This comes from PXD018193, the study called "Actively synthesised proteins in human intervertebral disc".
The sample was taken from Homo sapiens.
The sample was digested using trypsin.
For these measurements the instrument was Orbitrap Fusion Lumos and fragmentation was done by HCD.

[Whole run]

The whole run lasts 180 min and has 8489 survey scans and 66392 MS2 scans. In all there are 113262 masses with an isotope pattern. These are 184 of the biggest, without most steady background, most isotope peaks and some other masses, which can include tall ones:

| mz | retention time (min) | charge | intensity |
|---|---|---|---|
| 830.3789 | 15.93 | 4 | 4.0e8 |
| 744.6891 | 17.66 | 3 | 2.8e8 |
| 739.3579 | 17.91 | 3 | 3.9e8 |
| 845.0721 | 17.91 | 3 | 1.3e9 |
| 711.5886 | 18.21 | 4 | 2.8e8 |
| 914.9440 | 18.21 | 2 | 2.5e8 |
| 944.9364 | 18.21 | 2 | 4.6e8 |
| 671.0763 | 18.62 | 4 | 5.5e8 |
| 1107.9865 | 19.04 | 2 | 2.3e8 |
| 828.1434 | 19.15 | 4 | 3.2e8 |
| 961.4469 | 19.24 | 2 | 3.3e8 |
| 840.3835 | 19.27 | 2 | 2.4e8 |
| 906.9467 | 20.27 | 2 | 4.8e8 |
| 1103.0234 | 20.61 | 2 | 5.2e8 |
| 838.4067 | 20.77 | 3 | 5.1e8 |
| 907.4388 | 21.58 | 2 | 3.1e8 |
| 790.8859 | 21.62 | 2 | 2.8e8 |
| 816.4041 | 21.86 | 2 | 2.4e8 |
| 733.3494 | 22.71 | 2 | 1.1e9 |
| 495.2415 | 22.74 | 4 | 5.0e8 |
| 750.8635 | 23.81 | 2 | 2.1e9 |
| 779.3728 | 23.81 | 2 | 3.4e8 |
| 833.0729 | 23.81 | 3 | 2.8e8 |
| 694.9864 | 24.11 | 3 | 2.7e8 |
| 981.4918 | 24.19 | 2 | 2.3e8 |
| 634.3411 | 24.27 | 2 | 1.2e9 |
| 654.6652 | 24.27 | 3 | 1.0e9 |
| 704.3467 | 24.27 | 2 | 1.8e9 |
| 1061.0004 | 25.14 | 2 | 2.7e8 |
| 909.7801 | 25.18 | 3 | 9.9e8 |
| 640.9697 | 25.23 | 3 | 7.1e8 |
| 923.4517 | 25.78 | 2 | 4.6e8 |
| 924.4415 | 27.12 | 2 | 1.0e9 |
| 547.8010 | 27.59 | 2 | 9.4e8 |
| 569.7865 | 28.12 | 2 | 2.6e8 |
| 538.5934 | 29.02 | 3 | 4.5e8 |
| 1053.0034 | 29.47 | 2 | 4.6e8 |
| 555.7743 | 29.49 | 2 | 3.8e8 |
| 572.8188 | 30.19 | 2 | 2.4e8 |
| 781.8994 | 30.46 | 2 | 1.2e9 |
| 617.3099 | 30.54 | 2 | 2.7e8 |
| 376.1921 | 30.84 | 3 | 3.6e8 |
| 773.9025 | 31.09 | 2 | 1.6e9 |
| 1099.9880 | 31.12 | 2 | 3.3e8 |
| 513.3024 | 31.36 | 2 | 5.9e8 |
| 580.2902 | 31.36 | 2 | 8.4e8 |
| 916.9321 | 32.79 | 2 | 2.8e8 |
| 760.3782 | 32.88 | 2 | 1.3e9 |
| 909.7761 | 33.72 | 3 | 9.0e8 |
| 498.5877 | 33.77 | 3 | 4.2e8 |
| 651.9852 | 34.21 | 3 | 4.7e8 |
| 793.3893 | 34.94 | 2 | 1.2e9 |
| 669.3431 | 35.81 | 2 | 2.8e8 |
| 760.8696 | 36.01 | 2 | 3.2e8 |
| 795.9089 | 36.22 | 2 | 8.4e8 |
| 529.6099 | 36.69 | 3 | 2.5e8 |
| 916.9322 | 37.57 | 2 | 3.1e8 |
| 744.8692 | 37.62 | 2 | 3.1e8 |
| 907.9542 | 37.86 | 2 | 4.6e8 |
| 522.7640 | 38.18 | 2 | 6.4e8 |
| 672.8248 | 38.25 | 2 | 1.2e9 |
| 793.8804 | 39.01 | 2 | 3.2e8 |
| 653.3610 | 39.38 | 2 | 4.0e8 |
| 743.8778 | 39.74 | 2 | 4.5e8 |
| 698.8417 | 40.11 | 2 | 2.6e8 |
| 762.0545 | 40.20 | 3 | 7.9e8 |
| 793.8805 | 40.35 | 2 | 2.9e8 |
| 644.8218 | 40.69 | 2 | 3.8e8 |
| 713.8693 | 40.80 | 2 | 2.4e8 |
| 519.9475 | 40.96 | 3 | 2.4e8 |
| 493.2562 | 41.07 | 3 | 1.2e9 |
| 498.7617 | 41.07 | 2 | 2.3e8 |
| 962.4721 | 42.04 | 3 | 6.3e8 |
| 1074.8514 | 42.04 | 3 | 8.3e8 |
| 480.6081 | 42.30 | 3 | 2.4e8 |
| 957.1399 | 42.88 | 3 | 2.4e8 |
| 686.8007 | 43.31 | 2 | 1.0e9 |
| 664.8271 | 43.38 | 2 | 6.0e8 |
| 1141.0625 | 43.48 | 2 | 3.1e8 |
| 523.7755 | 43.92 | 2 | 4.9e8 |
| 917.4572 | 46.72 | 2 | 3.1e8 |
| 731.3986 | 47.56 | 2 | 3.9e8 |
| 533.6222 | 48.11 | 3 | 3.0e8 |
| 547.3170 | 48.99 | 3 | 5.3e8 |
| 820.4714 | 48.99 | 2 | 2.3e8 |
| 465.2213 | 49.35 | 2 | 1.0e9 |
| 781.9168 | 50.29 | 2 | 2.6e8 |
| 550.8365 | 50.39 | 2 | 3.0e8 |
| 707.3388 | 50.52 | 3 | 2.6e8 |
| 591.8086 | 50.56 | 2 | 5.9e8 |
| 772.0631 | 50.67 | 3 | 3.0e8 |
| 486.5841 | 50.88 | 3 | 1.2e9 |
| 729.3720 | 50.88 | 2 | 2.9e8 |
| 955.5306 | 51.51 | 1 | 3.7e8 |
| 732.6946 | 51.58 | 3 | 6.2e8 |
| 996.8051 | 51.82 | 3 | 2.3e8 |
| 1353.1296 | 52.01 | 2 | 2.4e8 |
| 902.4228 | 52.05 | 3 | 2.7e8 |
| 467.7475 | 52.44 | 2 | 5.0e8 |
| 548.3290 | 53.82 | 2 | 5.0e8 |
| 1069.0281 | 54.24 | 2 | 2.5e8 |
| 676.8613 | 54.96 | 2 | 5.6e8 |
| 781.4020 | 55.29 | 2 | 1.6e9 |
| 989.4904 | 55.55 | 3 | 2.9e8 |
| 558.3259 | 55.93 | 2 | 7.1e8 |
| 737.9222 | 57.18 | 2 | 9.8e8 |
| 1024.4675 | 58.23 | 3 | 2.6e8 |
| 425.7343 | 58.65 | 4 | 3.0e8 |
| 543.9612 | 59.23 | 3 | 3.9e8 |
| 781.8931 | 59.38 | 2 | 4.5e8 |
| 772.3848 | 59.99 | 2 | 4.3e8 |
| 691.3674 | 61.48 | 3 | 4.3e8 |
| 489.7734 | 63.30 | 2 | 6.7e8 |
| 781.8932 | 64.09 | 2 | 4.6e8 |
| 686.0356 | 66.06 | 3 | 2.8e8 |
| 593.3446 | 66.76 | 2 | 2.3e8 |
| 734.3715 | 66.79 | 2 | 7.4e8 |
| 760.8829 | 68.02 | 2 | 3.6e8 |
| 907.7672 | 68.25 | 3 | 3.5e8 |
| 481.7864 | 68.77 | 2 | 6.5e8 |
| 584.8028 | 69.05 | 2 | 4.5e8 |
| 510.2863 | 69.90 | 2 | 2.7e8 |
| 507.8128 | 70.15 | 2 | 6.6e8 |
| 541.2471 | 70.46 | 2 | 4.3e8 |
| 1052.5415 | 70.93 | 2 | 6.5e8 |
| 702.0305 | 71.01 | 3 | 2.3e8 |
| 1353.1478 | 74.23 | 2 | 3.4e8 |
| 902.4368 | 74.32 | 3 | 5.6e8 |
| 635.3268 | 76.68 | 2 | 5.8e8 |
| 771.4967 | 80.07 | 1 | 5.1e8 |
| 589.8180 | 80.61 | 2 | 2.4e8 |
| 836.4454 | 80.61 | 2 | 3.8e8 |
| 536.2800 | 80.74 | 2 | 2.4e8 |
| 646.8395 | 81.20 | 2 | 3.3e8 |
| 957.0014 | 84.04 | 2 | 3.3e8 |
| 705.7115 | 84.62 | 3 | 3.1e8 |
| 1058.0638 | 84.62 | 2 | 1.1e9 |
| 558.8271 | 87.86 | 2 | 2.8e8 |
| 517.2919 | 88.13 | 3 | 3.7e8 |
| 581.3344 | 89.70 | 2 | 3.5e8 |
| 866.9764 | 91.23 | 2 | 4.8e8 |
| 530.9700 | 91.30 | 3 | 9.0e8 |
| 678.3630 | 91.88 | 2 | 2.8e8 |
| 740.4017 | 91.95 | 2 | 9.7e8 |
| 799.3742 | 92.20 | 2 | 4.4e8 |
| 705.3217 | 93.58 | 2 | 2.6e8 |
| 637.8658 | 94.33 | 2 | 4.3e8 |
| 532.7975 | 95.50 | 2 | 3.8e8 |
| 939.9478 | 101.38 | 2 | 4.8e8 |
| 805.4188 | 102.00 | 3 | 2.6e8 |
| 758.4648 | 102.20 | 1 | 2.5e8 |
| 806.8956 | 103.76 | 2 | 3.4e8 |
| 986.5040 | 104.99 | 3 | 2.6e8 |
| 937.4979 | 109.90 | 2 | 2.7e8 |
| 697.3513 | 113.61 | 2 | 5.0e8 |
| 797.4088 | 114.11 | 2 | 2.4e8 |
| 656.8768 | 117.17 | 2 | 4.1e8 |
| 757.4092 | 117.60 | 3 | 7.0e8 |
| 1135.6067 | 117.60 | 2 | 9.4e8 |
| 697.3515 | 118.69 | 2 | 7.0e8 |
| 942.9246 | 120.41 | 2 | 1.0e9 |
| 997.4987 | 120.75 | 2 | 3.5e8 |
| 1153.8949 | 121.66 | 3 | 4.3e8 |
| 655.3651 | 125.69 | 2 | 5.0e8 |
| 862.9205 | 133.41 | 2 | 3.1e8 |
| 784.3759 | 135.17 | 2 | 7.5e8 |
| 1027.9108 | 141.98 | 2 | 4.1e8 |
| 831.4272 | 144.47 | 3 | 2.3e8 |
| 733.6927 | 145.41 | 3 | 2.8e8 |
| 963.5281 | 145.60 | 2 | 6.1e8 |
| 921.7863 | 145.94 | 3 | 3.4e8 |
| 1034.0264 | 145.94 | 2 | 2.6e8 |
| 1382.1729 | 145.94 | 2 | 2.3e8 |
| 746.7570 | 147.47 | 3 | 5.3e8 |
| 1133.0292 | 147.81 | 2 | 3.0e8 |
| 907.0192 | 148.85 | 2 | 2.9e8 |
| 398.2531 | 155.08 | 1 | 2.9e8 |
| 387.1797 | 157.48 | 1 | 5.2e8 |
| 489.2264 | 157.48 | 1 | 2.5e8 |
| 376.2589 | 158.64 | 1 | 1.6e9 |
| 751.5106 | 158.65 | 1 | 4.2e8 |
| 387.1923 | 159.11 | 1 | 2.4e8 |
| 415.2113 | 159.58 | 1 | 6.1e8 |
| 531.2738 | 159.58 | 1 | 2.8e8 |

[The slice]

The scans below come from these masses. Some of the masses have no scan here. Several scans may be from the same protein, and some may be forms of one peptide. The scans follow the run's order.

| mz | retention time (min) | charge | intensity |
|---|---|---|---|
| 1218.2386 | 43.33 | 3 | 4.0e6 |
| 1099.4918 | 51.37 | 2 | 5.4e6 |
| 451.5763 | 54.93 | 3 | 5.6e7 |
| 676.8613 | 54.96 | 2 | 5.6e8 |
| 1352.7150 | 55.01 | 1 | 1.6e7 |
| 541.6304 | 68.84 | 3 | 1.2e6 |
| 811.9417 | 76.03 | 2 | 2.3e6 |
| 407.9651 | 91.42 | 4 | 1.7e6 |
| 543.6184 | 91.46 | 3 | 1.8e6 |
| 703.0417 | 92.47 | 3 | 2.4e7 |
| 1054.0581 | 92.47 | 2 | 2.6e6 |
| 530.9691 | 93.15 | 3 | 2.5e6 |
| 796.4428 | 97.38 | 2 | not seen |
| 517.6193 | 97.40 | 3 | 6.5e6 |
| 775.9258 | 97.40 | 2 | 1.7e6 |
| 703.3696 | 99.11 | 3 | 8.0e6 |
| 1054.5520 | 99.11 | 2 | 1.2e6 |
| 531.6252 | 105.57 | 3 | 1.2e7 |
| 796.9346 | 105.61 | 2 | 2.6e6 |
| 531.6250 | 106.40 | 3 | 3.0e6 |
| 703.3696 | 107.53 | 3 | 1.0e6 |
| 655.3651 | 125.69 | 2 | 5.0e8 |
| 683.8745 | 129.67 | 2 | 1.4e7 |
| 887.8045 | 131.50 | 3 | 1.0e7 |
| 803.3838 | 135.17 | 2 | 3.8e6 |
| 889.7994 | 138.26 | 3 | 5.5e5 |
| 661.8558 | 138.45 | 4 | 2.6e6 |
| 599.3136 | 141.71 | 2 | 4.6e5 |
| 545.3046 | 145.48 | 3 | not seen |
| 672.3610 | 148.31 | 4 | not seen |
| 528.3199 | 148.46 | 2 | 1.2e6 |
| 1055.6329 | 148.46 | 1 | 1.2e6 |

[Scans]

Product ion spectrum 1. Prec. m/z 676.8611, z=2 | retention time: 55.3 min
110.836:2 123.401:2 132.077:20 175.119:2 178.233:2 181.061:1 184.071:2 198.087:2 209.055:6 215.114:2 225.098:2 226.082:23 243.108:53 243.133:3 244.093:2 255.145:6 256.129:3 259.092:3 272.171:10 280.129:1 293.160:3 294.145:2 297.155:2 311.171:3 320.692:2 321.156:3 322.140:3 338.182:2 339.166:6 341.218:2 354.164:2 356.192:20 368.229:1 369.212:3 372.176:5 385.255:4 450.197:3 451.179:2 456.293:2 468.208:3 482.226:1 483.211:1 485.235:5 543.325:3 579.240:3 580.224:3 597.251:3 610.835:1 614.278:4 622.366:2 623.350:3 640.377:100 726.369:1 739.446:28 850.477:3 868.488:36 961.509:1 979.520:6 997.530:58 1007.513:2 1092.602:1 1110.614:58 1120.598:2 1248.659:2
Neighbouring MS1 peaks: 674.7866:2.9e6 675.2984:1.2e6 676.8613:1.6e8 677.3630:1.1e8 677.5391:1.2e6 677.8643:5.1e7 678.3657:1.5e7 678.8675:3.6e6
Putative IDs:
1) NQLEEVPSALPR: 99%
Peak identities:
175.119  y1
272.171  y2
385.255  y3
456.293  y4
543.325  y5
640.377  y6
320.692  y6 2+
739.446  y7
868.488  y8
997.530  y9
1110.614  y10
243.108  b2
356.192  b3
485.235  b4
614.278  b5
255.145  y2-NH3
368.229  y3-NH3
622.366  y6-H2O
623.350  y6-NH3
850.477  y8-H2O
979.520  y9-H2O
1092.602  y10-H2O
610.835  y11-H2O 2+
225.098  b2-H2O
226.082  b2-NH3
338.182  b3-H2O
339.166  b3-NH3
468.208  b4-NH3
597.251  b5-NH3
215.114  a2
243.133  int LE
256.129  int PSA
259.092  int EE
354.164  int LEE-H2O
369.212  int PSAL
372.176  int LEE

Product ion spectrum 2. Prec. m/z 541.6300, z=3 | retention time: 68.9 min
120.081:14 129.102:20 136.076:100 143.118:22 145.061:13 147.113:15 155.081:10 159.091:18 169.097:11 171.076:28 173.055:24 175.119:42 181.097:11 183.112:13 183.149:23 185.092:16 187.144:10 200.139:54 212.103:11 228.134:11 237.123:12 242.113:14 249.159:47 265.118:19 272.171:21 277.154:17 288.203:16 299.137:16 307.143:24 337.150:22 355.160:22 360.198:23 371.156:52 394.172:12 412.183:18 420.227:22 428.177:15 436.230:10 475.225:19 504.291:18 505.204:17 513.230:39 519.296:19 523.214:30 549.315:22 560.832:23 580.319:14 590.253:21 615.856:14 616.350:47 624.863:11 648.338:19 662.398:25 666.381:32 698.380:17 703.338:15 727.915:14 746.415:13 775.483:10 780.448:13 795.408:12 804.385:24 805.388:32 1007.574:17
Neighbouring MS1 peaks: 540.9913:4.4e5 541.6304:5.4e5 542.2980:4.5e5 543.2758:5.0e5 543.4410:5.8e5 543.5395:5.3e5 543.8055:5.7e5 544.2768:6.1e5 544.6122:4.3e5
Putative IDs:
1) NLM[Oxidation]QLNLAH[Carbamidomethyl]NILR: 70%
Peak identities:
175.119  y1
288.203  y2
780.448  y6
1007.574  y8
504.291  y8 2+
560.832  y9 2+
624.863  y10 2+
698.380  y11 2+
228.134  b2
616.350  y10-NH3 2+
666.381  y11-CH4SO 2+
746.415  y12-NH3 2+
200.139  a2

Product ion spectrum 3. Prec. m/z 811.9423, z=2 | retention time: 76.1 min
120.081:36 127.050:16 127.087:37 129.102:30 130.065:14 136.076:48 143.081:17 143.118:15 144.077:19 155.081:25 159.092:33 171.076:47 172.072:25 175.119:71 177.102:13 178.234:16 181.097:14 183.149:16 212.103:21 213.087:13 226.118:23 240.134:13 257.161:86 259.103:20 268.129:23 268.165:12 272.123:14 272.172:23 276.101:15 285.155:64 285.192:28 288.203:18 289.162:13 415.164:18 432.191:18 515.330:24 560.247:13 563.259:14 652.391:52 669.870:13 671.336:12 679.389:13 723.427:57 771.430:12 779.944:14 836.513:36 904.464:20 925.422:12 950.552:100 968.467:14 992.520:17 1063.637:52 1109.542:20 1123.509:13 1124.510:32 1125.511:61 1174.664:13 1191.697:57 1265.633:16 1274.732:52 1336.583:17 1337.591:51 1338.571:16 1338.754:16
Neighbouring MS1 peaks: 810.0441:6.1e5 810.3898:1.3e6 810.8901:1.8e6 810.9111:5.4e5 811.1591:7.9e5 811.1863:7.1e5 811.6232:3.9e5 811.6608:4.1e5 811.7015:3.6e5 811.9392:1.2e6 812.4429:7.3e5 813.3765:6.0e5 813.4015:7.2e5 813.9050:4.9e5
Putative IDs:
1) [Carbamidomethyl]-NLM[Oxidation]QLNLAHNILR: 85%
Peak identities:
175.119  y1
288.203  y2
515.330  y4
652.391  y5
723.427  y6
836.513  y7
950.552  y8
1063.637  y9
1191.697  y10
669.870  y11 2+
172.072  b1
285.155  b2
432.191  b3
560.247  b4
1174.664  y10-NH3
1274.732  y11-CH4SO
268.129  b2-NH3
415.164  b3-NH3
144.077  a1
257.161  a2
779.944  p-CH4SO 2+
276.101  int M[Oxidation]Q

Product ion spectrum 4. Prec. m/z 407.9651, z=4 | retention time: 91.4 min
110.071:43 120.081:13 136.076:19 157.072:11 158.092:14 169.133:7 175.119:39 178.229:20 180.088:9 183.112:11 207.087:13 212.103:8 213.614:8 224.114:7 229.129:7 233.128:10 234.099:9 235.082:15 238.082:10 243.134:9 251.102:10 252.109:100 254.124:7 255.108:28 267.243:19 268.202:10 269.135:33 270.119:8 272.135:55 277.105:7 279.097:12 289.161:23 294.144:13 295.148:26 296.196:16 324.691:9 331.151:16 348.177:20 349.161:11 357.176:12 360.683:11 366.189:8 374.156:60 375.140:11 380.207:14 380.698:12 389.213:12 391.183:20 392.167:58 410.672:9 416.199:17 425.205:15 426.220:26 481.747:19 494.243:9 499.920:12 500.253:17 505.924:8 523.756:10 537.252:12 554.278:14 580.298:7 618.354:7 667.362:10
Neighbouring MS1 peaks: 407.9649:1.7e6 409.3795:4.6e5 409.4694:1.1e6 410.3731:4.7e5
Putative IDs:
1) LENLLLLDLQHNR + a calcium ion in place of two protons (+37.947 Da) (site open): 90%
Peak identities:
175.119  y1
289.161  y2
426.220  y3
213.614  y3 2+
554.278  y4
667.362  y5
410.672  y6 2+
523.756  y8 2+
580.298  y9 2+
505.924  y12 3+
243.134  b2
357.176  b3
158.092  y1-NH3
272.135  y2-NH3
537.252  y4-NH3
110.071  imm. H

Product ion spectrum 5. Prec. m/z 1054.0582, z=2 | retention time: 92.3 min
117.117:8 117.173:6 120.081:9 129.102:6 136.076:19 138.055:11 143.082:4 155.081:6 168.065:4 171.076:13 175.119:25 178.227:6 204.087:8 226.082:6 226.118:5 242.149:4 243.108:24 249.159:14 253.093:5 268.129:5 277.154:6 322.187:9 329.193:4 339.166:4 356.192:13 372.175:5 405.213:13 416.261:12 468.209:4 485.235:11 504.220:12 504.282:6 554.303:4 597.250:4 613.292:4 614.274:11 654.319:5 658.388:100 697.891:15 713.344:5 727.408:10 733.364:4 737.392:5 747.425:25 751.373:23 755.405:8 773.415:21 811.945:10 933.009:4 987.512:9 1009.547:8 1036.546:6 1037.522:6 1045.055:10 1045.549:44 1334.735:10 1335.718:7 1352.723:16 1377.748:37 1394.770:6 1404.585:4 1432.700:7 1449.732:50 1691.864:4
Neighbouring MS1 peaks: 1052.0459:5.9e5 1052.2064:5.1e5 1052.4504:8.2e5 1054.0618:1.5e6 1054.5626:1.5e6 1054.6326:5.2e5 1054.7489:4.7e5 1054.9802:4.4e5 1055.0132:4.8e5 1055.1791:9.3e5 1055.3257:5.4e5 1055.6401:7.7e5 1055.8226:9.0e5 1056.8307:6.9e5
Compared with scan 1, this peptide measures about 754.39 Da heavier. Shared peaks include scan 1's b2, b3, b4, b5 and y1. Moved by the same mass, divided by the ion's charge: scan 1's y6 to 1394.770 (y12 here), y6 2+ to 697.891 (y12 2+ here).
Putative IDs:
1) NQLEEVPSALPRN[Deamidated]LEQLR: 99%
Peak identities:
175.119  y1
416.261  y3
658.388  y5
773.415  y6
1394.770  y12
697.891  y12 2+
747.425  y13 2+
811.945  y14 2+
933.009  y16 2+
243.108  b2
356.192  b3
485.235  b4
614.274  b5
713.344  b6
1449.732  b13
1691.864  b15
755.405  y6-H2O
1009.547  y8-NH3
1377.748  y12-NH3
226.082  b2-NH3
339.166  b3-NH3
468.209  b4-NH3
597.250  b5-NH3
1432.700  b13-NH3
1045.055  p-H2O 2+
1045.549  p-NH3 2+
242.149  int QL
372.175  int LEE

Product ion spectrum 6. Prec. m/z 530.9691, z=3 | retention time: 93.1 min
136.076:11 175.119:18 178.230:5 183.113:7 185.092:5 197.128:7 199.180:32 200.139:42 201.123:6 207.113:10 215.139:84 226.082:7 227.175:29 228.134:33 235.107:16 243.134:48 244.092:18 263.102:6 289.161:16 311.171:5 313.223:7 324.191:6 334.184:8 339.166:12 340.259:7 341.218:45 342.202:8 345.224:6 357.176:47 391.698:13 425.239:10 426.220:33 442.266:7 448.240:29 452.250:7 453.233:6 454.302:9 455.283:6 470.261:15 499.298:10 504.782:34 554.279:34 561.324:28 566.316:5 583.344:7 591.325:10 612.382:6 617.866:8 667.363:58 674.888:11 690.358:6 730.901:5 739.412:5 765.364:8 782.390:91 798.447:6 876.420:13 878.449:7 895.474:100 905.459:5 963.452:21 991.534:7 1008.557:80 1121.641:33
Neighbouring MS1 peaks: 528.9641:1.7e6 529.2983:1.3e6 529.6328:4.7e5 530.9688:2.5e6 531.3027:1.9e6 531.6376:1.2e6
Compared with scan 4, this peptide measures about 37.95 Da lighter. Shared peaks include scan 4's b2, b3, y1, y2, y3, y4 and y5. Moved by the same mass, divided by the ion's charge: that scan's y6 2+ to 391.698, y8 2+ to 504.782, y9 2+ to 561.324.
Putative IDs:
1) LENLLLLDLQHNR: 99%
Peak identities:
175.119  y1
289.161  y2
426.220  y3
554.279  y4
667.363  y5
334.184  y5 2+
782.390  y6
391.698  y6 2+
895.474  y7
448.240  y7 2+
1008.557  y8
504.782  y8 2+
1121.641  y9
561.324  y9 2+
617.866  y10 2+
674.888  y11 2+
739.412  y12 2+
243.134  b2
357.176  b3
470.261  b4
583.344  b5
765.364  y6-NH3
878.449  y7-NH3
991.534  y8-NH3
730.901  y12-NH3 2+
339.166  b3-H2O
452.250  b4-H2O
453.233  b4-NH3
566.316  b5-NH3
215.139  a2
442.266  a4
199.180  int LL-CO
200.139  int NL-CO
226.082  int EN-H2O
227.175  int LL
228.134  int NL
244.092  int EN
340.259  int LLL
341.218  int NLL
342.202  int LLD
454.302  int NLLL
455.283  int LLLD

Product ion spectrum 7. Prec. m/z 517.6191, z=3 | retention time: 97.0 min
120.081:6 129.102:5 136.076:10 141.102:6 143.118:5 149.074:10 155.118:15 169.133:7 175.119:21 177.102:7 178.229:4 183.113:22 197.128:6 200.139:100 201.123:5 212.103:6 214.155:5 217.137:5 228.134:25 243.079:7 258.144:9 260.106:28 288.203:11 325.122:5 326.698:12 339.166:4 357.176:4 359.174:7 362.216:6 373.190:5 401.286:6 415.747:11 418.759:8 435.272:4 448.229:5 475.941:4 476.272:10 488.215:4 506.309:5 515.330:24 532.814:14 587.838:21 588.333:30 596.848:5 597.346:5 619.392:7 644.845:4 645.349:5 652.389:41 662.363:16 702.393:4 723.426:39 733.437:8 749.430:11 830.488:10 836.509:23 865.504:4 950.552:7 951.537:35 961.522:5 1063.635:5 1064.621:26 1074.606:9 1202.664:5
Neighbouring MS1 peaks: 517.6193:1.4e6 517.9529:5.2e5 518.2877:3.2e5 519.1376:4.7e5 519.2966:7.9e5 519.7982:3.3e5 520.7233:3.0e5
Against scan 3, the neutral mass is about 72.03 Da lighter. Recurring here: that scan's y1, y2, y4, y5, y6 and y7.
Putative IDs:
1) NLMQLN[Deamidated]LAHNILR: 99%
Peak identities:
175.119  y1
288.203  y2
401.286  y3
515.330  y4
652.389  y5
326.698  y5 2+
723.426  y6
362.216  y6 2+
836.509  y7
418.759  y7 2+
951.537  y8
476.272  y8 2+
1064.621  y9
532.814  y9 2+
596.848  y10 2+
662.363  y11 2+
228.134  b2
359.174  b3
588.333  y10-NH3 2+
200.139  a2
260.106  int MQ
357.176  int QLN[Deamidated]
373.190  int LMQ
488.215  int MQLN[Deamidated]
597.346  y10 2+ isotope

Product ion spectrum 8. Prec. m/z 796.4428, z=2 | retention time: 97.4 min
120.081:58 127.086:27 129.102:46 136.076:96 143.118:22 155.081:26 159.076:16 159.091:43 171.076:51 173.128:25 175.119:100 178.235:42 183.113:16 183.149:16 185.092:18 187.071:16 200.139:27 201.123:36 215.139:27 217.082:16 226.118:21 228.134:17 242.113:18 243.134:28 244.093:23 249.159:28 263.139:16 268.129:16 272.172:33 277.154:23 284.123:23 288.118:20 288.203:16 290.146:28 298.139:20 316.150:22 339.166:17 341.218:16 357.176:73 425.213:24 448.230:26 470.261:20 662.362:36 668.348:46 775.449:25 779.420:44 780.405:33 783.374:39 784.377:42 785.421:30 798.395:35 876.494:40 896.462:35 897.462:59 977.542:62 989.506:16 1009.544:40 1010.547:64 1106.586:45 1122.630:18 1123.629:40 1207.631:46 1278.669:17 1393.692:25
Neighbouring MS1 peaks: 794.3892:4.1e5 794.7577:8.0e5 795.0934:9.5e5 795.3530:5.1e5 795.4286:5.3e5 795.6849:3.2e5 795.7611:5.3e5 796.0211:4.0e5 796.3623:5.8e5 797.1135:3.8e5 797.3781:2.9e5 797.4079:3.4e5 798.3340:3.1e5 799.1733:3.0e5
Compared with scan 6, this peptide measures about 0.99 Da heavier. Recurring here: scan 6's b2, b3, b4 and y1. Moved by the same mass: scan 6's y2 to 290.146, y5 to 668.348, y6 to 783.374, y7 to 896.462, y8 to 1009.544.
Putative IDs:
1) LENLLLLDLQHN[Deamidated]R: 98%
Peak identities:
175.119  y1
290.146  y2
668.348  y5
783.374  y6
896.462  y7
1009.544  y8
1122.630  y9
243.134  b2
357.176  b3
470.261  b4
339.166  b3-H2O
215.139  a2
341.218  int NLL

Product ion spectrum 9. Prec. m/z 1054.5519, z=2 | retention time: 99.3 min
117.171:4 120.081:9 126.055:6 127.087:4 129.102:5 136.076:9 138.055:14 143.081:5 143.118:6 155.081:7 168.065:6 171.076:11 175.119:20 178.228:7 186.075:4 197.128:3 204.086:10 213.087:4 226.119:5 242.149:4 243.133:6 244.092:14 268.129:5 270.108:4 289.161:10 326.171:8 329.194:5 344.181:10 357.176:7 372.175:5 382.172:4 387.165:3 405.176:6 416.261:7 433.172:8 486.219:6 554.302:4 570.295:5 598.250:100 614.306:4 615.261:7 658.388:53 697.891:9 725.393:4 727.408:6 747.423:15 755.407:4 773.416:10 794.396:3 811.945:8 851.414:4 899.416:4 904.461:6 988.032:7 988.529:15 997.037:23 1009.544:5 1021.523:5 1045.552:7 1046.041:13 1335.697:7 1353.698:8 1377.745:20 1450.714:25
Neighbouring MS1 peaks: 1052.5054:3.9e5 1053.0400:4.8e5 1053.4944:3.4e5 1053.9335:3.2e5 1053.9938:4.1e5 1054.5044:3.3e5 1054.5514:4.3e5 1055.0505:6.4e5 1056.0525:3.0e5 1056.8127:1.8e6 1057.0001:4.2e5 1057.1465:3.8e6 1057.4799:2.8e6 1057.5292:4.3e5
Relative to scan 5, the neutral mass is about 0.99 Da heavier. Recurring here: scan 5's y1, y3, y5, y6, y12 2+, y13 2+ and y14 2+. Shifted by that mass: scan 5's b2 to 244.092, b3 to 357.176, b4 to 486.219, b5 to 615.261, b13 to 1450.714.
Putative IDs:
1) N[Deamidated]QLEEVPSALPRN[Deamidated]LEQLR: 98%
Peak identities:
175.119  y1
416.261  y3
658.388  y5
773.416  y6
697.891  y12 2+
747.423  y13 2+
811.945  y14 2+
997.037  y17 2+
244.092  b2
357.176  b3
486.219  b4
615.261  b5
1335.697  b12
1450.714  b13
755.407  y6-H2O
1009.544  y8-NH3
1377.745  y12-NH3
988.032  y17-H2O 2+
988.529  y17-NH3 2+
1045.552  p-H2O 2+
1046.041  p-NH3 2+
197.128  int VP
242.149  int QL
243.133  int LE
326.171  int EVP
372.175  int LEE

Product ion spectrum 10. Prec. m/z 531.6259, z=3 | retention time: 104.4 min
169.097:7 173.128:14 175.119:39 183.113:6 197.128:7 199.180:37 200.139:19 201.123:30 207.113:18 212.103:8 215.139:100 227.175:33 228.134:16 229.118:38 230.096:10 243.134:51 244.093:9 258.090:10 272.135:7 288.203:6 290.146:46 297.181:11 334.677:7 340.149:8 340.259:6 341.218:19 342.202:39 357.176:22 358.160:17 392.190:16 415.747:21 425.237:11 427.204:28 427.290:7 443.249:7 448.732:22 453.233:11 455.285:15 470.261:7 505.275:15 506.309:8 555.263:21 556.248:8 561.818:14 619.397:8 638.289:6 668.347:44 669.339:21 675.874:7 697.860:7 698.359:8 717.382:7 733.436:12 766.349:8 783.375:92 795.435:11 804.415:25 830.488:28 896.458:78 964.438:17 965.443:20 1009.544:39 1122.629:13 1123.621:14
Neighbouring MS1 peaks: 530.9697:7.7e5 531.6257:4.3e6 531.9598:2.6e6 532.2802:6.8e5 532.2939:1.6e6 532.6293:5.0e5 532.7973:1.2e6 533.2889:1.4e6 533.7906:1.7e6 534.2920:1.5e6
Relative to scan 8, the neutral mass is about 0.98 Da heavier. The peaks in common include that scan's b2, y1, y2, y5, y6, y7, y8 and y9. Moved by the same mass: scan 8's b3 to 358.160.
Putative IDs:
1) LEN[Deamidated]LLLLDLQHN[Deamidated]R: 90%
Peak identities:
175.119  y1
290.146  y2
427.204  y3
555.263  y4
668.347  y5
334.677  y5 2+
783.375  y6
392.190  y6 2+
896.458  y7
448.732  y7 2+
1009.544  y8
505.275  y8 2+
1122.629  y9
561.818  y9 2+
675.874  y11 2+
243.134  b2
358.160  b3
272.135  y2-H2O
766.349  y6-NH3
340.149  b3-H2O
453.233  b4-H2O
215.139  a2
199.180  int LL-CO
201.123  int N[Deamidated]L-CO
227.175  int LL
229.118  int N[Deamidated]L
340.259  int LLL
342.202  int N[Deamidated]LL
357.176  int DLQ
455.285  int N[Deamidated]LLL
470.261  int LDLQ

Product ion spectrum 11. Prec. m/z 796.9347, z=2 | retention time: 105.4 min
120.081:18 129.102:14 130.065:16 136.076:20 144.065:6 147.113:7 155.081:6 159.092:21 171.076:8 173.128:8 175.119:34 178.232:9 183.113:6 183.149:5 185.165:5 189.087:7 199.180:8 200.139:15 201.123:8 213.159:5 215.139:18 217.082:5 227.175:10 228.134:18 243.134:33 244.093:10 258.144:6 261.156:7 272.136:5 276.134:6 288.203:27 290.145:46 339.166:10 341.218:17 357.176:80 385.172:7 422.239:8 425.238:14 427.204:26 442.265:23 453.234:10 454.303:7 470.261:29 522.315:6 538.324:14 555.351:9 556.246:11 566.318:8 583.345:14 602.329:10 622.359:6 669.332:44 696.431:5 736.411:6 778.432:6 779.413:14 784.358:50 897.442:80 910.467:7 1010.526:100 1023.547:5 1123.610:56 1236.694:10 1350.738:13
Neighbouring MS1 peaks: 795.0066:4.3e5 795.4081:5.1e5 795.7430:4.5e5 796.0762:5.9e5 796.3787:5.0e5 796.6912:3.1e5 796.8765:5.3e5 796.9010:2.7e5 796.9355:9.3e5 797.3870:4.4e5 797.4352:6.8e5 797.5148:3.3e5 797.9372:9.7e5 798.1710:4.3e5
The same neutral mass as scan 10, in a different charge state. A modification may sit on another residue here, which would move the fragments between the two sites. The peaks in common include that scan's b2, y1, y2 and y3.
Putative IDs:
1) LENLLLLDLQ[Deamidated]HN[Deamidated]R: 99%
Peak identities:
175.119  y1
290.145  y2
427.204  y3
556.246  y4
669.332  y5
784.358  y6
897.442  y7
1010.526  y8
1123.610  y9
1236.694  y10
1350.738  y11
243.134  b2
357.176  b3
470.261  b4
583.345  b5
696.431  b6
272.136  y2-H2O
339.166  b3-H2O
453.234  b4-NH3
566.318  b5-NH3
215.139  a2
442.265  a4
555.351  a5
199.180  int LL-CO
200.139  int NL-CO
227.175  int LL
228.134  int NL
244.093  int EN
341.218  int NLL
454.303  int NLLL

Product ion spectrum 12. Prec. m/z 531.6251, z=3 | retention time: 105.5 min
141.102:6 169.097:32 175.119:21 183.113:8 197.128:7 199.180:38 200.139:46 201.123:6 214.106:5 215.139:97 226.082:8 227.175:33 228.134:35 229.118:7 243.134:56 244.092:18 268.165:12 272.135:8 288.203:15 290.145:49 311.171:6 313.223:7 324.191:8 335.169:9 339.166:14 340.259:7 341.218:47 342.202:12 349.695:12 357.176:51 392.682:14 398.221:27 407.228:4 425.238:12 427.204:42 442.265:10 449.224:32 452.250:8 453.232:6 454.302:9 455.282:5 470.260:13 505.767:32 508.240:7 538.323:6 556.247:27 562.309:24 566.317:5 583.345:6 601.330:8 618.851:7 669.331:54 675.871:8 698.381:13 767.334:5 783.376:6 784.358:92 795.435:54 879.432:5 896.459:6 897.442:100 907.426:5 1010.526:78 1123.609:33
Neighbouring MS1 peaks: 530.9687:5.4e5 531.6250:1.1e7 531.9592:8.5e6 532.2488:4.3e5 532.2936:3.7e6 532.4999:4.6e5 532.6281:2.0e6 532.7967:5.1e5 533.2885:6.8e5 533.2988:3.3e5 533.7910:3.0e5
Same neutral mass as scan 11, in a different charge state and at about the same time. The peaks in common include that scan's y2, y3, y4, y5, y6, y7, y8 and y9.
Putative IDs:
1) LENLLLLDLQ[Deamidated]HN[Deamidated]R: 99%
Peak identities:
175.119  y1
290.145  y2
427.204  y3
214.106  y3 2+
556.247  y4
669.331  y5
335.169  y5 2+
784.358  y6
392.682  y6 2+
897.442  y7
449.224  y7 2+
1010.526  y8
505.767  y8 2+
1123.609  y9
562.309  y9 2+
618.851  y10 2+
675.871  y11 2+
243.134  b2
357.176  b3
470.260  b4
583.345  b5
272.135  y2-H2O
767.334  y6-NH3
879.432  y7-H2O
339.166  b3-H2O
452.250  b4-H2O
453.232  b4-NH3
566.317  b5-NH3
215.139  a2
442.265  a4
199.180  int LL-CO
200.139  int NL-CO
201.123  int LD-CO
226.082  int EN-H2O
227.175  int LL
228.134  int NL
229.118  int LD
244.092  int EN
340.259  int LLL
341.218  int NLL
342.202  int LLD
454.302  int NLLL
455.282  int LLLD

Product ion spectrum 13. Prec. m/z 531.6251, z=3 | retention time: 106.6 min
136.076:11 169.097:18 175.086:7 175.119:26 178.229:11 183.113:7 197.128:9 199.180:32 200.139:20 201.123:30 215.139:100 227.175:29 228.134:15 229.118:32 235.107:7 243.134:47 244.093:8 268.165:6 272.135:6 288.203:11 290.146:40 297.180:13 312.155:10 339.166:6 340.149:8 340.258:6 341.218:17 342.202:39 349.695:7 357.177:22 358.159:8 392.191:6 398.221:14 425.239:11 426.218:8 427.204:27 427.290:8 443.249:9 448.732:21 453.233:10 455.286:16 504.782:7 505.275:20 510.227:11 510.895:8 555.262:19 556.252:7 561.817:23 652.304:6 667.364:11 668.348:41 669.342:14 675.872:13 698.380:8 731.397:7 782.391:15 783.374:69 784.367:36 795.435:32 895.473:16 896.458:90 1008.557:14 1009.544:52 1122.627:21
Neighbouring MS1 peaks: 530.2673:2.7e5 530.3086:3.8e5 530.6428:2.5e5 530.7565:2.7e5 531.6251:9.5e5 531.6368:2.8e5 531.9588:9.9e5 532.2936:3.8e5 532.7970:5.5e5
The same precursor as scan 12. A modification may sit on another residue here, which would move the fragments between the two sites. Shared peaks include scan 12's b2, y1, y2, y3 and y11 2+.
Putative IDs:
1) LEN[Deamidated]LLLLDLQHN[Deamidated]R: 95%
Peak identities:
175.119  y1
290.146  y2
427.204  y3
555.262  y4
668.348  y5
783.374  y6
392.191  y6 2+
896.458  y7
448.732  y7 2+
1009.544  y8
505.275  y8 2+
1122.627  y9
561.817  y9 2+
675.872  y11 2+
243.134  b2
358.159  b3
272.135  y2-H2O
667.364  y11-NH3 2+
340.149  b3-H2O
453.233  b4-H2O
215.139  a2
199.180  int LL-CO
201.123  int N[Deamidated]L-CO
227.175  int LL
229.118  int N[Deamidated]L
340.258  int LLL
342.202  int N[Deamidated]LL
357.177  int DLQ
455.286  int N[Deamidated]LLL

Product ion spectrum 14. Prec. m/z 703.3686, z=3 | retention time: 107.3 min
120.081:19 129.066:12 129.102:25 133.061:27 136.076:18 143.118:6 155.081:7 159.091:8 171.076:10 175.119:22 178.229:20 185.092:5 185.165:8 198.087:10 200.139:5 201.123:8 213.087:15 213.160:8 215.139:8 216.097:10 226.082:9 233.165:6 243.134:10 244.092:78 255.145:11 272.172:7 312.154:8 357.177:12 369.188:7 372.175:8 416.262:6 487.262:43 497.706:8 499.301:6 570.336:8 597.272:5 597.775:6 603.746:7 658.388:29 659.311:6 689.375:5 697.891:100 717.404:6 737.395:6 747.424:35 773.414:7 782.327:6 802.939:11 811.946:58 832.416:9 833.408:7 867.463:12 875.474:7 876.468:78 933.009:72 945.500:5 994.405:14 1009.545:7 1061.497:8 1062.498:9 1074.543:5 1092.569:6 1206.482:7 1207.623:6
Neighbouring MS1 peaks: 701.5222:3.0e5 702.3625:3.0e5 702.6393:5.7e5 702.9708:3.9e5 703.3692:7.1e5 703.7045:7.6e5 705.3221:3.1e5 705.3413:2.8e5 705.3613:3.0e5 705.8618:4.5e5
The same neutral mass as scan 9, at another charge, but 8 min later. Recurring here: that scan's b3, y1, y3, y5, y6, y12 2+, y13 2+ and y14 2+.
Putative IDs:
1) N[Deamidated]QLEEVPSALPRN[Deamidated]LEQLR: 70%
2) NQ[Deamidated]LEEVPSALPRN[Deamidated]LEQLR: 30%
Peak identities, assuming the first:
175.119  y1
416.262  y3
658.388  y5
773.414  y6
697.891  y12 2+
747.424  y13 2+
811.946  y14 2+
876.468  y15 2+
933.009  y16 2+
244.092  b2
357.177  b3
1009.545  y8-NH3
689.375  y12-NH3 2+
802.939  y14-H2O 2+
867.463  y15-H2O 2+
226.082  b2-H2O
216.097  a2
185.092  int PS
215.139  int LE-CO
243.134  int LE
369.188  int PRN[Deamidated]
372.175  int LEE

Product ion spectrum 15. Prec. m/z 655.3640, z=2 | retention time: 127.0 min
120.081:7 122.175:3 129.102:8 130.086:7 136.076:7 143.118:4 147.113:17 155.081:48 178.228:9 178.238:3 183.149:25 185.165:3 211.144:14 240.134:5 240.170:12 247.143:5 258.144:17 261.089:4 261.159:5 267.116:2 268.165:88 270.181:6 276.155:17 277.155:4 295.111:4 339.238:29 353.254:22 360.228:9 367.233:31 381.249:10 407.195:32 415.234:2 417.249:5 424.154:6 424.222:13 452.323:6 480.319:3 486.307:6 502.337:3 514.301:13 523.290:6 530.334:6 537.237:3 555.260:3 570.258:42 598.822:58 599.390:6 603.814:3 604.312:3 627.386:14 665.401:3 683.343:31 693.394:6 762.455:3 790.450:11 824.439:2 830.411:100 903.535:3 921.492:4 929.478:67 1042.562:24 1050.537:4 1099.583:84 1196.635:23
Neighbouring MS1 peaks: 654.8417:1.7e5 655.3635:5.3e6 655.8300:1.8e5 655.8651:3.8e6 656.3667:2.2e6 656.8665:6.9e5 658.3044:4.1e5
Putative IDs:
1) LPGLVFLYMEK: 99%
Peak identities:
147.113  y1
276.155  y2
407.195  y3
570.258  y4
683.343  y5
830.411  y6
929.478  y7
1042.562  y8
1099.583  y9
1196.635  y10
598.822  y10 2+
211.144  b2
268.165  b3
381.249  b4
480.319  b5
627.386  b6
903.535  b8
129.102  y1-H2O
130.086  y1-NH3
258.144  y2-H2O
183.149  a2
240.170  a3
353.254  a4
452.323  a5
599.390  a6
155.081  int PG
247.143  int VF
261.089  int ME
261.159  int FL
267.116  int YM-CO
270.181  int GLV
277.155  int LY
295.111  int YM
360.228  int LVF
367.233  int PGLV
417.249  int GLVF
424.154  int YME
424.222  int FLY
514.301  int PGLVF
523.290  int VFLY
537.237  int LYME
555.260  int FLYM
120.081  imm. F
136.076  imm. Y

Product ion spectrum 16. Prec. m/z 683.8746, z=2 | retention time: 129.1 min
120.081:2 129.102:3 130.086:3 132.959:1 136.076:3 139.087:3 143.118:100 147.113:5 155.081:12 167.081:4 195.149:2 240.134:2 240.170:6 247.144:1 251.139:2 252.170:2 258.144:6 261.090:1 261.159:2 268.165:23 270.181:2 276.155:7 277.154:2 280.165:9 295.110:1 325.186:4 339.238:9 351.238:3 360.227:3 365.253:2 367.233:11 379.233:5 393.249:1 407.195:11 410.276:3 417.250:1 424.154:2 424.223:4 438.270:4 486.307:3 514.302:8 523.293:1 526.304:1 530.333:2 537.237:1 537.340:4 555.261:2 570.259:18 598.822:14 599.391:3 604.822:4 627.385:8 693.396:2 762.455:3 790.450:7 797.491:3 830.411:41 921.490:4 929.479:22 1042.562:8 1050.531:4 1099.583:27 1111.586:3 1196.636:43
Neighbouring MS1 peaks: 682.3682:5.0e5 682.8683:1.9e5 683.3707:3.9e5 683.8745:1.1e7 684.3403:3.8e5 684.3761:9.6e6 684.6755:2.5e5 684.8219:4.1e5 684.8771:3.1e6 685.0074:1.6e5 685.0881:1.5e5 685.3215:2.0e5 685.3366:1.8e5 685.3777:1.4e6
Compared with scan 15, the neutral mass is about 57.02 Da heavier. Shared peaks include that scan's y3, y4, y6, y7, y8, y9, y10 and y10 2+. Shifted by that mass: scan 15's b2 to 268.165, b3 to 325.186, b4 to 438.270, b5 to 537.340.
Putative IDs:
1) [Carbamidomethyl]-LPGLVFLYMEK: 80%
Peak identities:
147.113  y1
276.155  y2
407.195  y3
570.259  y4
830.411  y6
929.479  y7
1042.562  y8
1099.583  y9
1196.636  y10
598.822  y10 2+
268.165  b2
325.186  b3
438.270  b4
537.340  b5
797.491  b7
129.102  y1-H2O
130.086  y1-NH3
258.144  y2-H2O
143.118  a1
240.170  a2
410.276  a4
155.081  int PG
247.144  int VF
261.090  int ME
261.159  int FL
270.181  int GLV
277.154  int LY
295.110  int YM
360.227  int LVF
367.233  int PGLV
417.250  int GLVF
424.154  int YME
424.223  int FLY
514.302  int PGLVF
523.293  int VFLY
537.237  int LYME
555.261  int FLYM
627.385  int PGLVFL
120.081  imm. F
136.076  imm. Y

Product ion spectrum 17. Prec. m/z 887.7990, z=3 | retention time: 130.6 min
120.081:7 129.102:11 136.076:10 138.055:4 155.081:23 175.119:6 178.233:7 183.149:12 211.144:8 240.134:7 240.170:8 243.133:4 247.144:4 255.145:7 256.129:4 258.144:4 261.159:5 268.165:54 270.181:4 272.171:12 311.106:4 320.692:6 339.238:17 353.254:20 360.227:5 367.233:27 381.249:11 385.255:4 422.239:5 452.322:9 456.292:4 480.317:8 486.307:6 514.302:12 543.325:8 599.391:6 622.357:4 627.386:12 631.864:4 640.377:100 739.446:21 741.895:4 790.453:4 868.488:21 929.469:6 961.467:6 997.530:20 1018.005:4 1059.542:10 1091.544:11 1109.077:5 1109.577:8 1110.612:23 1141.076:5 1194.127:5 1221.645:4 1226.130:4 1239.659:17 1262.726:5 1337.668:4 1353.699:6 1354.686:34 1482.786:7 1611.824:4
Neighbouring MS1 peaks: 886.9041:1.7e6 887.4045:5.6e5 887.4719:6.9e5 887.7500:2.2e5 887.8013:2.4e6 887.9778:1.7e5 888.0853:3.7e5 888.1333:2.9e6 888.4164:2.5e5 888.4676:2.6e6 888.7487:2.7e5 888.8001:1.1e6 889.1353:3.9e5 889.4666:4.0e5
Relative to scan 1, the neutral mass is about 1308.67 Da heavier. The peaks in common include that scan's y4, y5, y6, y6 2+, y7, y8, y9 and y10.
Putative IDs:
1) LPGLVFLYM[Oxidation]EKN[Deamidated]Q[Deamidated]LEEVPSALPR: 99%
Peak identities:
175.119  y1
272.171  y2
385.255  y3
456.292  y4
543.325  y5
640.377  y6
320.692  y6 2+
739.446  y7
868.488  y8
997.530  y9
1110.612  y10
1239.659  y11
1354.686  y12
1482.786  y13
741.895  y13 2+
1611.824  y14
961.467  y16 2+
1018.005  y17 2+
1091.544  y18 2+
1141.076  y19 2+
1226.130  y21 2+
211.144  b2
268.165  b3
381.249  b4
480.317  b5
627.386  b6
255.145  y2-NH3
1221.645  y11-H2O
1337.668  y12-NH3
929.469  y16-CH4SO 2+
1059.542  y18-CH4SO 2+
1109.077  y19-CH4SO 2+
1194.127  y21-CH4SO 2+
183.149  a2
240.170  a3
353.254  a4
452.322  a5
599.391  a6
155.081  int PG
240.134  int EK-H2O
243.133  int Q[Deamidated]L
247.144  int VF
256.129  int PSA
258.144  int EK
261.159  int FL
270.181  int GLV
311.106  int YM[Oxidation]
360.227  int LVF
367.233  int PGLV
514.302  int PGLVF
120.081  imm. F
136.076  imm. Y
1109.577  y19-CH4SO 2+ isotope

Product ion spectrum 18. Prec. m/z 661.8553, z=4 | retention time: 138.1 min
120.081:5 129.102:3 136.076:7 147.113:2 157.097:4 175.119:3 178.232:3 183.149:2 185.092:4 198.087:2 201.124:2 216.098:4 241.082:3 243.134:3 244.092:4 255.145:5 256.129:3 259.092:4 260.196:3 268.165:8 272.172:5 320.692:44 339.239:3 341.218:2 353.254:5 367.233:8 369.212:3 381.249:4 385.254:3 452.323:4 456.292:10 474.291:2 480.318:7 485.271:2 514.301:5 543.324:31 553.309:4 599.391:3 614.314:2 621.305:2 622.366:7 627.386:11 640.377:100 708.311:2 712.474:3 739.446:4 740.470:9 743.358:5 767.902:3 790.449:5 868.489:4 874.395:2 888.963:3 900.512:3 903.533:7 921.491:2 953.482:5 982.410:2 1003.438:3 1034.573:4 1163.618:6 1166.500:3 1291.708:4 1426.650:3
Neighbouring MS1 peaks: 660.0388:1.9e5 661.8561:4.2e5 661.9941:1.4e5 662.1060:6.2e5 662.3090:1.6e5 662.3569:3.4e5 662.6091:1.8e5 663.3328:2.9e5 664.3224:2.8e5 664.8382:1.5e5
Against scan 17, the neutral mass is about 16.98 Da lighter. The peaks in common include scan 17's y2, y3, y4, y5, y6, y6 2+, y7 and y8.
Putative IDs:
1) LPGLVFLYMEKN[Deamidated]QLEEVPSALPR: 55%
2) LPGLVFLYMEKNQ[Deamidated]LEEVPSALPR: 30%
Peak identities, assuming the first:
175.119  y1
272.172  y2
385.254  y3
456.292  y4
543.324  y5
640.377  y6
320.692  y6 2+
739.446  y7
868.489  y8
268.165  b3
381.249  b4
480.318  b5
627.386  b6
740.470  b7
903.533  b8
1034.573  b9
1163.618  b10
1291.708  b11
767.902  b13 2+
888.963  b15 2+
953.482  b16 2+
255.145  y2-NH3
622.366  y6-H2O
183.149  a2
353.254  a4
452.323  a5
599.391  a6
712.474  a7
157.097  int PS-CO
185.092  int PS
216.098  int N[Deamidated]Q-CO
241.082  int EE-H2O
243.134  int LE
244.092  int N[Deamidated]Q
256.129  int PSA
259.092  int EE
367.233  int PGLV
369.212  int PSAL
485.271  int KN[Deamidated]QL
514.301  int PGLVF
120.081  imm. F
136.076  imm. Y

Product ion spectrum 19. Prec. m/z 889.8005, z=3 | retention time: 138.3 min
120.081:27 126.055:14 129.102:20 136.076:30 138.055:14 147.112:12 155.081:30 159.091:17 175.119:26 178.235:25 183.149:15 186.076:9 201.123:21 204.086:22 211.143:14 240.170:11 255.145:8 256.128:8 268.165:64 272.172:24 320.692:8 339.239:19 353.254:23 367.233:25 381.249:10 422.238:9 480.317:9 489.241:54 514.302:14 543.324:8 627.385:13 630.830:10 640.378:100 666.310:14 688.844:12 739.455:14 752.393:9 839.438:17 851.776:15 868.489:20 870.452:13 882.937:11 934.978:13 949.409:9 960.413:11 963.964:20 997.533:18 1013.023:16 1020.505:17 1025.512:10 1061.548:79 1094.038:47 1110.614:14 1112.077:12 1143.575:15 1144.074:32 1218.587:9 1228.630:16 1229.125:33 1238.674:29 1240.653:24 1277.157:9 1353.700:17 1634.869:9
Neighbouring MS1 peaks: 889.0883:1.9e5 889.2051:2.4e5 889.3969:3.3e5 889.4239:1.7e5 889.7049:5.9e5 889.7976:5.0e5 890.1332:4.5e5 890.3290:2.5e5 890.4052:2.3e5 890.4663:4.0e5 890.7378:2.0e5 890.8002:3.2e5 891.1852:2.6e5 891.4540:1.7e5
Against scan 1, the neutral mass is about 1314.67 Da heavier. Shared peaks include scan 1's y1, y2, y5, y6, y6 2+, y8, y9 and y10.
Putative IDs:
1) LPGLVFLYMEKNQLEEVPSALPR plus an aluminium ion in place of three protons (+23.958 Da), site not determined: 90%
Peak identities:
175.119  y1
272.172  y2
543.324  y5
640.378  y6
320.692  y6 2+
868.489  y8
997.533  y9
1110.614  y10
1238.674  y11
882.937  y15 2+
1144.074  y19 2+
1229.125  y21 2+
211.143  b2
268.165  b3
381.249  b4
480.317  b5
627.385  b6
255.145  y2-NH3
183.149  a2
240.170  a3
353.254  a4
155.081  int PG
256.128  int PSA
367.233  int PGLV
514.302  int PGLVF
120.081  imm. F
136.076  imm. Y

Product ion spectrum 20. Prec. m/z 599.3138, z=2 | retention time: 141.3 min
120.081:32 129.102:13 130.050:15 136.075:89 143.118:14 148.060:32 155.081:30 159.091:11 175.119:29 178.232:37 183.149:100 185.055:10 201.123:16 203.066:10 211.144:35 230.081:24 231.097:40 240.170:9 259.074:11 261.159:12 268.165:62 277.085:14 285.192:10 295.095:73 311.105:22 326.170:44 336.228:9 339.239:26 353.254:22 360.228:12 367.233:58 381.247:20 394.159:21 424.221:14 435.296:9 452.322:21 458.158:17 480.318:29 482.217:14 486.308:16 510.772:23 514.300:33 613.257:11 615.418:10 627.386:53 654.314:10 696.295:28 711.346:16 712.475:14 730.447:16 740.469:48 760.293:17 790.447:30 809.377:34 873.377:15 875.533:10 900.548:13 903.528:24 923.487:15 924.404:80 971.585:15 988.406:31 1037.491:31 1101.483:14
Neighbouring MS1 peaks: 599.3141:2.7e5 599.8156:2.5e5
Compared with scan 15, the neutral mass is about 112.10 Da lighter. Recurring here: scan 15's b2, b3, b4, b5, b6 and b8. Shifted by that mass: scan 15's y3 to 295.095 (y2 here), y4 to 458.158 (y3 here).
Putative IDs:
1) LPGLVFLYM[Oxidation]E: 99%
Peak identities:
148.060  y1
295.095  y2
458.158  y3
211.144  b2
268.165  b3
381.247  b4
480.318  b5
627.386  b6
740.469  b7
903.528  b8
130.050  y1-H2O
231.097  y2-CH4SO
277.085  y2-H2O
394.159  y3-CH4SO
654.314  y5-CH4SO
923.487  y8-CH4SO
183.149  a2
240.170  a3
353.254  a4
452.322  a5
712.475  a7
875.533  a8
360.228  int LVF
367.233  int PGLV
424.221  int FLY
514.300  int PGLVF
120.081  imm. F
136.075  imm. Y

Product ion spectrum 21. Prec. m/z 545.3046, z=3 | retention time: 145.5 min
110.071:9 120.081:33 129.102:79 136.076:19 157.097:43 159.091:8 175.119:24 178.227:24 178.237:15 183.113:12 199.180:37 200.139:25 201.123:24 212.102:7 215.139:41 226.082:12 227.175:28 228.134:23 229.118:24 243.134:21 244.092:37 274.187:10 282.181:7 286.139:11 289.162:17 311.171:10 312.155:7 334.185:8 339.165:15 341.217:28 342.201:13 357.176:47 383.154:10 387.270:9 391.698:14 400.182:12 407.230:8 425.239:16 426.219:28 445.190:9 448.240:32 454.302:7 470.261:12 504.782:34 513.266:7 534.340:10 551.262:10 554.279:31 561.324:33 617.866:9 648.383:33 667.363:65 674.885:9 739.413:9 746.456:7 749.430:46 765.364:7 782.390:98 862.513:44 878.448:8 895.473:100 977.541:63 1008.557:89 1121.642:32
Against scan 6, this peptide measures about 43.01 Da heavier. The peaks in common include that scan's y7 2+, y8, y8 2+, y9, y9 2+, y10 2+, y11 2+ and y12 2+. Shifted by that mass: scan 6's b2 to 286.139, b3 to 400.182, b4 to 513.266.
Putative IDs:
1) [Carbamyl]-LENLLLLDLQHNR: 85%
Peak identities:
175.119  y1
289.162  y2
426.219  y3
554.279  y4
667.363  y5
334.185  y5 2+
782.390  y6
391.698  y6 2+
895.473  y7
448.240  y7 2+
1008.557  y8
504.782  y8 2+
1121.642  y9
561.324  y9 2+
617.866  y10 2+
674.885  y11 2+
739.413  y12 2+
157.097  b1
286.139  b2
400.182  b3
513.266  b4
765.364  y6-NH3
878.448  y7-NH3
383.154  b3-NH3
129.102  a1
199.180  int LL-CO
200.139  int NL-CO
201.123  int LD-CO
226.082  int EN-H2O
227.175  int LL
228.134  int NL
229.118  int LD
244.092  int EN
339.165  int ENL-H2O
341.217  int NLL
342.201  int LLD
357.176  int ENL
454.302  int NLLL
470.261  int ENLL
110.071  imm. H

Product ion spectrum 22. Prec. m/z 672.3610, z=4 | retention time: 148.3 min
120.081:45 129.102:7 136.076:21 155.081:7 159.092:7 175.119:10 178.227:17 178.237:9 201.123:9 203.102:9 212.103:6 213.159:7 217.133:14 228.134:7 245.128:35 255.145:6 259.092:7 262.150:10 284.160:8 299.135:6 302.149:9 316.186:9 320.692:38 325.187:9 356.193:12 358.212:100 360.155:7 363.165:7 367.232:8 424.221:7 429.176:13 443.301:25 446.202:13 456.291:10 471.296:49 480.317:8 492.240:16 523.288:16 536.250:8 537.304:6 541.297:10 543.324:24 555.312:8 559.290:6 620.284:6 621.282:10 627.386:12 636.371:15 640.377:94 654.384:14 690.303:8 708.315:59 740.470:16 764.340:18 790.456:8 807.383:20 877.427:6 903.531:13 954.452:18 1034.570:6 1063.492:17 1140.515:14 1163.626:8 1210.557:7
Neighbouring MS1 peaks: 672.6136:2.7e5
Putative IDs: no reliable match

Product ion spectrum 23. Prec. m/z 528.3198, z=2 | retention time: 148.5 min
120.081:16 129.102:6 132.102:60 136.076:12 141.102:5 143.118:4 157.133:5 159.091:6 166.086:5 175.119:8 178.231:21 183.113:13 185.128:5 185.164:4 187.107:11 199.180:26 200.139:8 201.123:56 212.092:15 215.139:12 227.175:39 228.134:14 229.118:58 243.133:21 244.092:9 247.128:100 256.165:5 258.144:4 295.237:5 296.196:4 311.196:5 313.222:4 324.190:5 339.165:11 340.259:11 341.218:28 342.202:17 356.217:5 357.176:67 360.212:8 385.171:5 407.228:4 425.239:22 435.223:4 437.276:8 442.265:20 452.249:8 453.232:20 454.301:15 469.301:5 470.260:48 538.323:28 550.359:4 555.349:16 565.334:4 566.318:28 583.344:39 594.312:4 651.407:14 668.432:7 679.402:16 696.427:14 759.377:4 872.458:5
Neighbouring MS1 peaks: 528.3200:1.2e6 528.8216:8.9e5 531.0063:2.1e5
Relative to scan 6, this peptide measures about 535.26 Da lighter. Recurring here: scan 6's b2, b3, b4 and b5. Shifted by that mass: that scan's y5 to 132.102 (y1 here), y6 to 247.128 (y2 here), y7 to 360.212 (y3 here).
Putative IDs:
1) LENLLLLDL: 99%
Peak identities:
132.102  y1
247.128  y2
360.212  y3
243.133  b2
357.176  b3
470.260  b4
583.344  b5
696.427  b6
229.118  y2-H2O
342.202  y3-H2O
339.165  b3-H2O
452.249  b4-H2O
453.232  b4-NH3
565.334  b5-H2O
566.318  b5-NH3
679.402  b6-NH3
215.139  a2
442.265  a4
555.349  a5
668.432  a6
199.180  int LL-CO
200.139  int NL-CO
227.175  int LL
228.134  int NL
244.092  int EN
340.259  int LLL
341.218  int NLL
454.301  int NLLL

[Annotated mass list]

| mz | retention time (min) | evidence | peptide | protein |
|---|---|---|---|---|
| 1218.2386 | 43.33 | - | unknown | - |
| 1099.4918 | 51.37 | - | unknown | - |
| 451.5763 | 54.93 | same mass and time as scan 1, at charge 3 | NQLEEVPSALPR | PRELP |
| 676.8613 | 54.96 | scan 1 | NQLEEVPSALPR | PRELP |
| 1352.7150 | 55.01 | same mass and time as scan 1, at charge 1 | NQLEEVPSALPR | PRELP |
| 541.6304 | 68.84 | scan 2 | NLM[Oxidation]QLNLAH[Carbamidomethyl]NILR (uncertain) | PRELP, if the peptide is right |
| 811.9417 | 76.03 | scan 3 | [Carbamidomethyl]-NLM[Oxidation]QLNLAHNILR | PRELP |
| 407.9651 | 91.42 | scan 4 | LENLLLLDLQHNR with a calcium ion in place of two protons (+37.947 Da) (unlocalised) | PRELP |
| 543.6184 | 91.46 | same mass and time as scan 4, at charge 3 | LENLLLLDLQHNR plus a calcium ion in place of two protons (+37.947 Da), site not determined | PRELP |
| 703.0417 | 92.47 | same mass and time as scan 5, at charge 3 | NQLEEVPSALPRN[Deamidated]LEQLR | PRELP |
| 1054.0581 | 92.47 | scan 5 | NQLEEVPSALPRN[Deamidated]LEQLR | PRELP |
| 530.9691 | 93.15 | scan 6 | LENLLLLDLQHNR | PRELP |
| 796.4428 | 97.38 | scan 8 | LENLLLLDLQHN[Deamidated]R | PRELP |
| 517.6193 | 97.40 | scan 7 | NLMQLN[Deamidated]LAHNILR | PRELP |
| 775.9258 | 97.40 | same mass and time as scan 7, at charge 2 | NLMQLN[Deamidated]LAHNILR | PRELP |
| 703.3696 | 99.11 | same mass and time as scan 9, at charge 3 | N[Deamidated]QLEEVPSALPRN[Deamidated]LEQLR | PRELP |
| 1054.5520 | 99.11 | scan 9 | N[Deamidated]QLEEVPSALPRN[Deamidated]LEQLR | PRELP |
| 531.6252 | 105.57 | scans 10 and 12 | LENLLLLDLQ[Deamidated]HN[Deamidated]R | PRELP |
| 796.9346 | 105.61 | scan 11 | LENLLLLDLQ[Deamidated]HN[Deamidated]R | PRELP |
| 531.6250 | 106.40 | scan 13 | LEN[Deamidated]LLLLDLQHN[Deamidated]R | PRELP |
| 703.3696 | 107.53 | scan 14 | N[Deamidated]QLEEVPSALPRN[Deamidated]LEQLR (site uncertain) | PRELP |
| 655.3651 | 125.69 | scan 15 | LPGLVFLYMEK | PRELP |
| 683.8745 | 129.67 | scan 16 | [Carbamidomethyl]-LPGLVFLYMEK (uncertain) | PRELP, if the peptide is right |
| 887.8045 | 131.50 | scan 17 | LPGLVFLYM[Oxidation]EKN[Deamidated]Q[Deamidated]LEEVPSALPR | PRELP |
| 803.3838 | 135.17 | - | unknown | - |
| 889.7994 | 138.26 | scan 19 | LPGLVFLYMEKNQLEEVPSALPR with an aluminium ion in place of three protons (+23.958 Da); the site is not settled | PRELP |
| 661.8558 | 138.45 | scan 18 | LPGLVFLYMEKN[Deamidated]QLEEVPSALPR (site uncertain) | PRELP |
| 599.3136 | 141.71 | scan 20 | LPGLVFLYM[Oxidation]E | PRELP |
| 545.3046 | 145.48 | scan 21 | [Carbamyl]-LENLLLLDLQHNR | PRELP |
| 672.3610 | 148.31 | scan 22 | unknown | - |
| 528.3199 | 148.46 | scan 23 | LENLLLLDL | PRELP |
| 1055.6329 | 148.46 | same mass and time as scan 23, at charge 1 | LENLLLLDL | PRELP |

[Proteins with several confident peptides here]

- Scans 1, 3, 4, 5, 6, 7, 8, 9, 10, 11, 12, 13, 14, 15, 17, 18, 19, 20, 21 and 23: 8 peptides of Prolargin (PRELP, P51888). These scans cover residues 149-177, 194-206 and 222-234 of its 382 residues. Scans 2 and 16 may belong here too.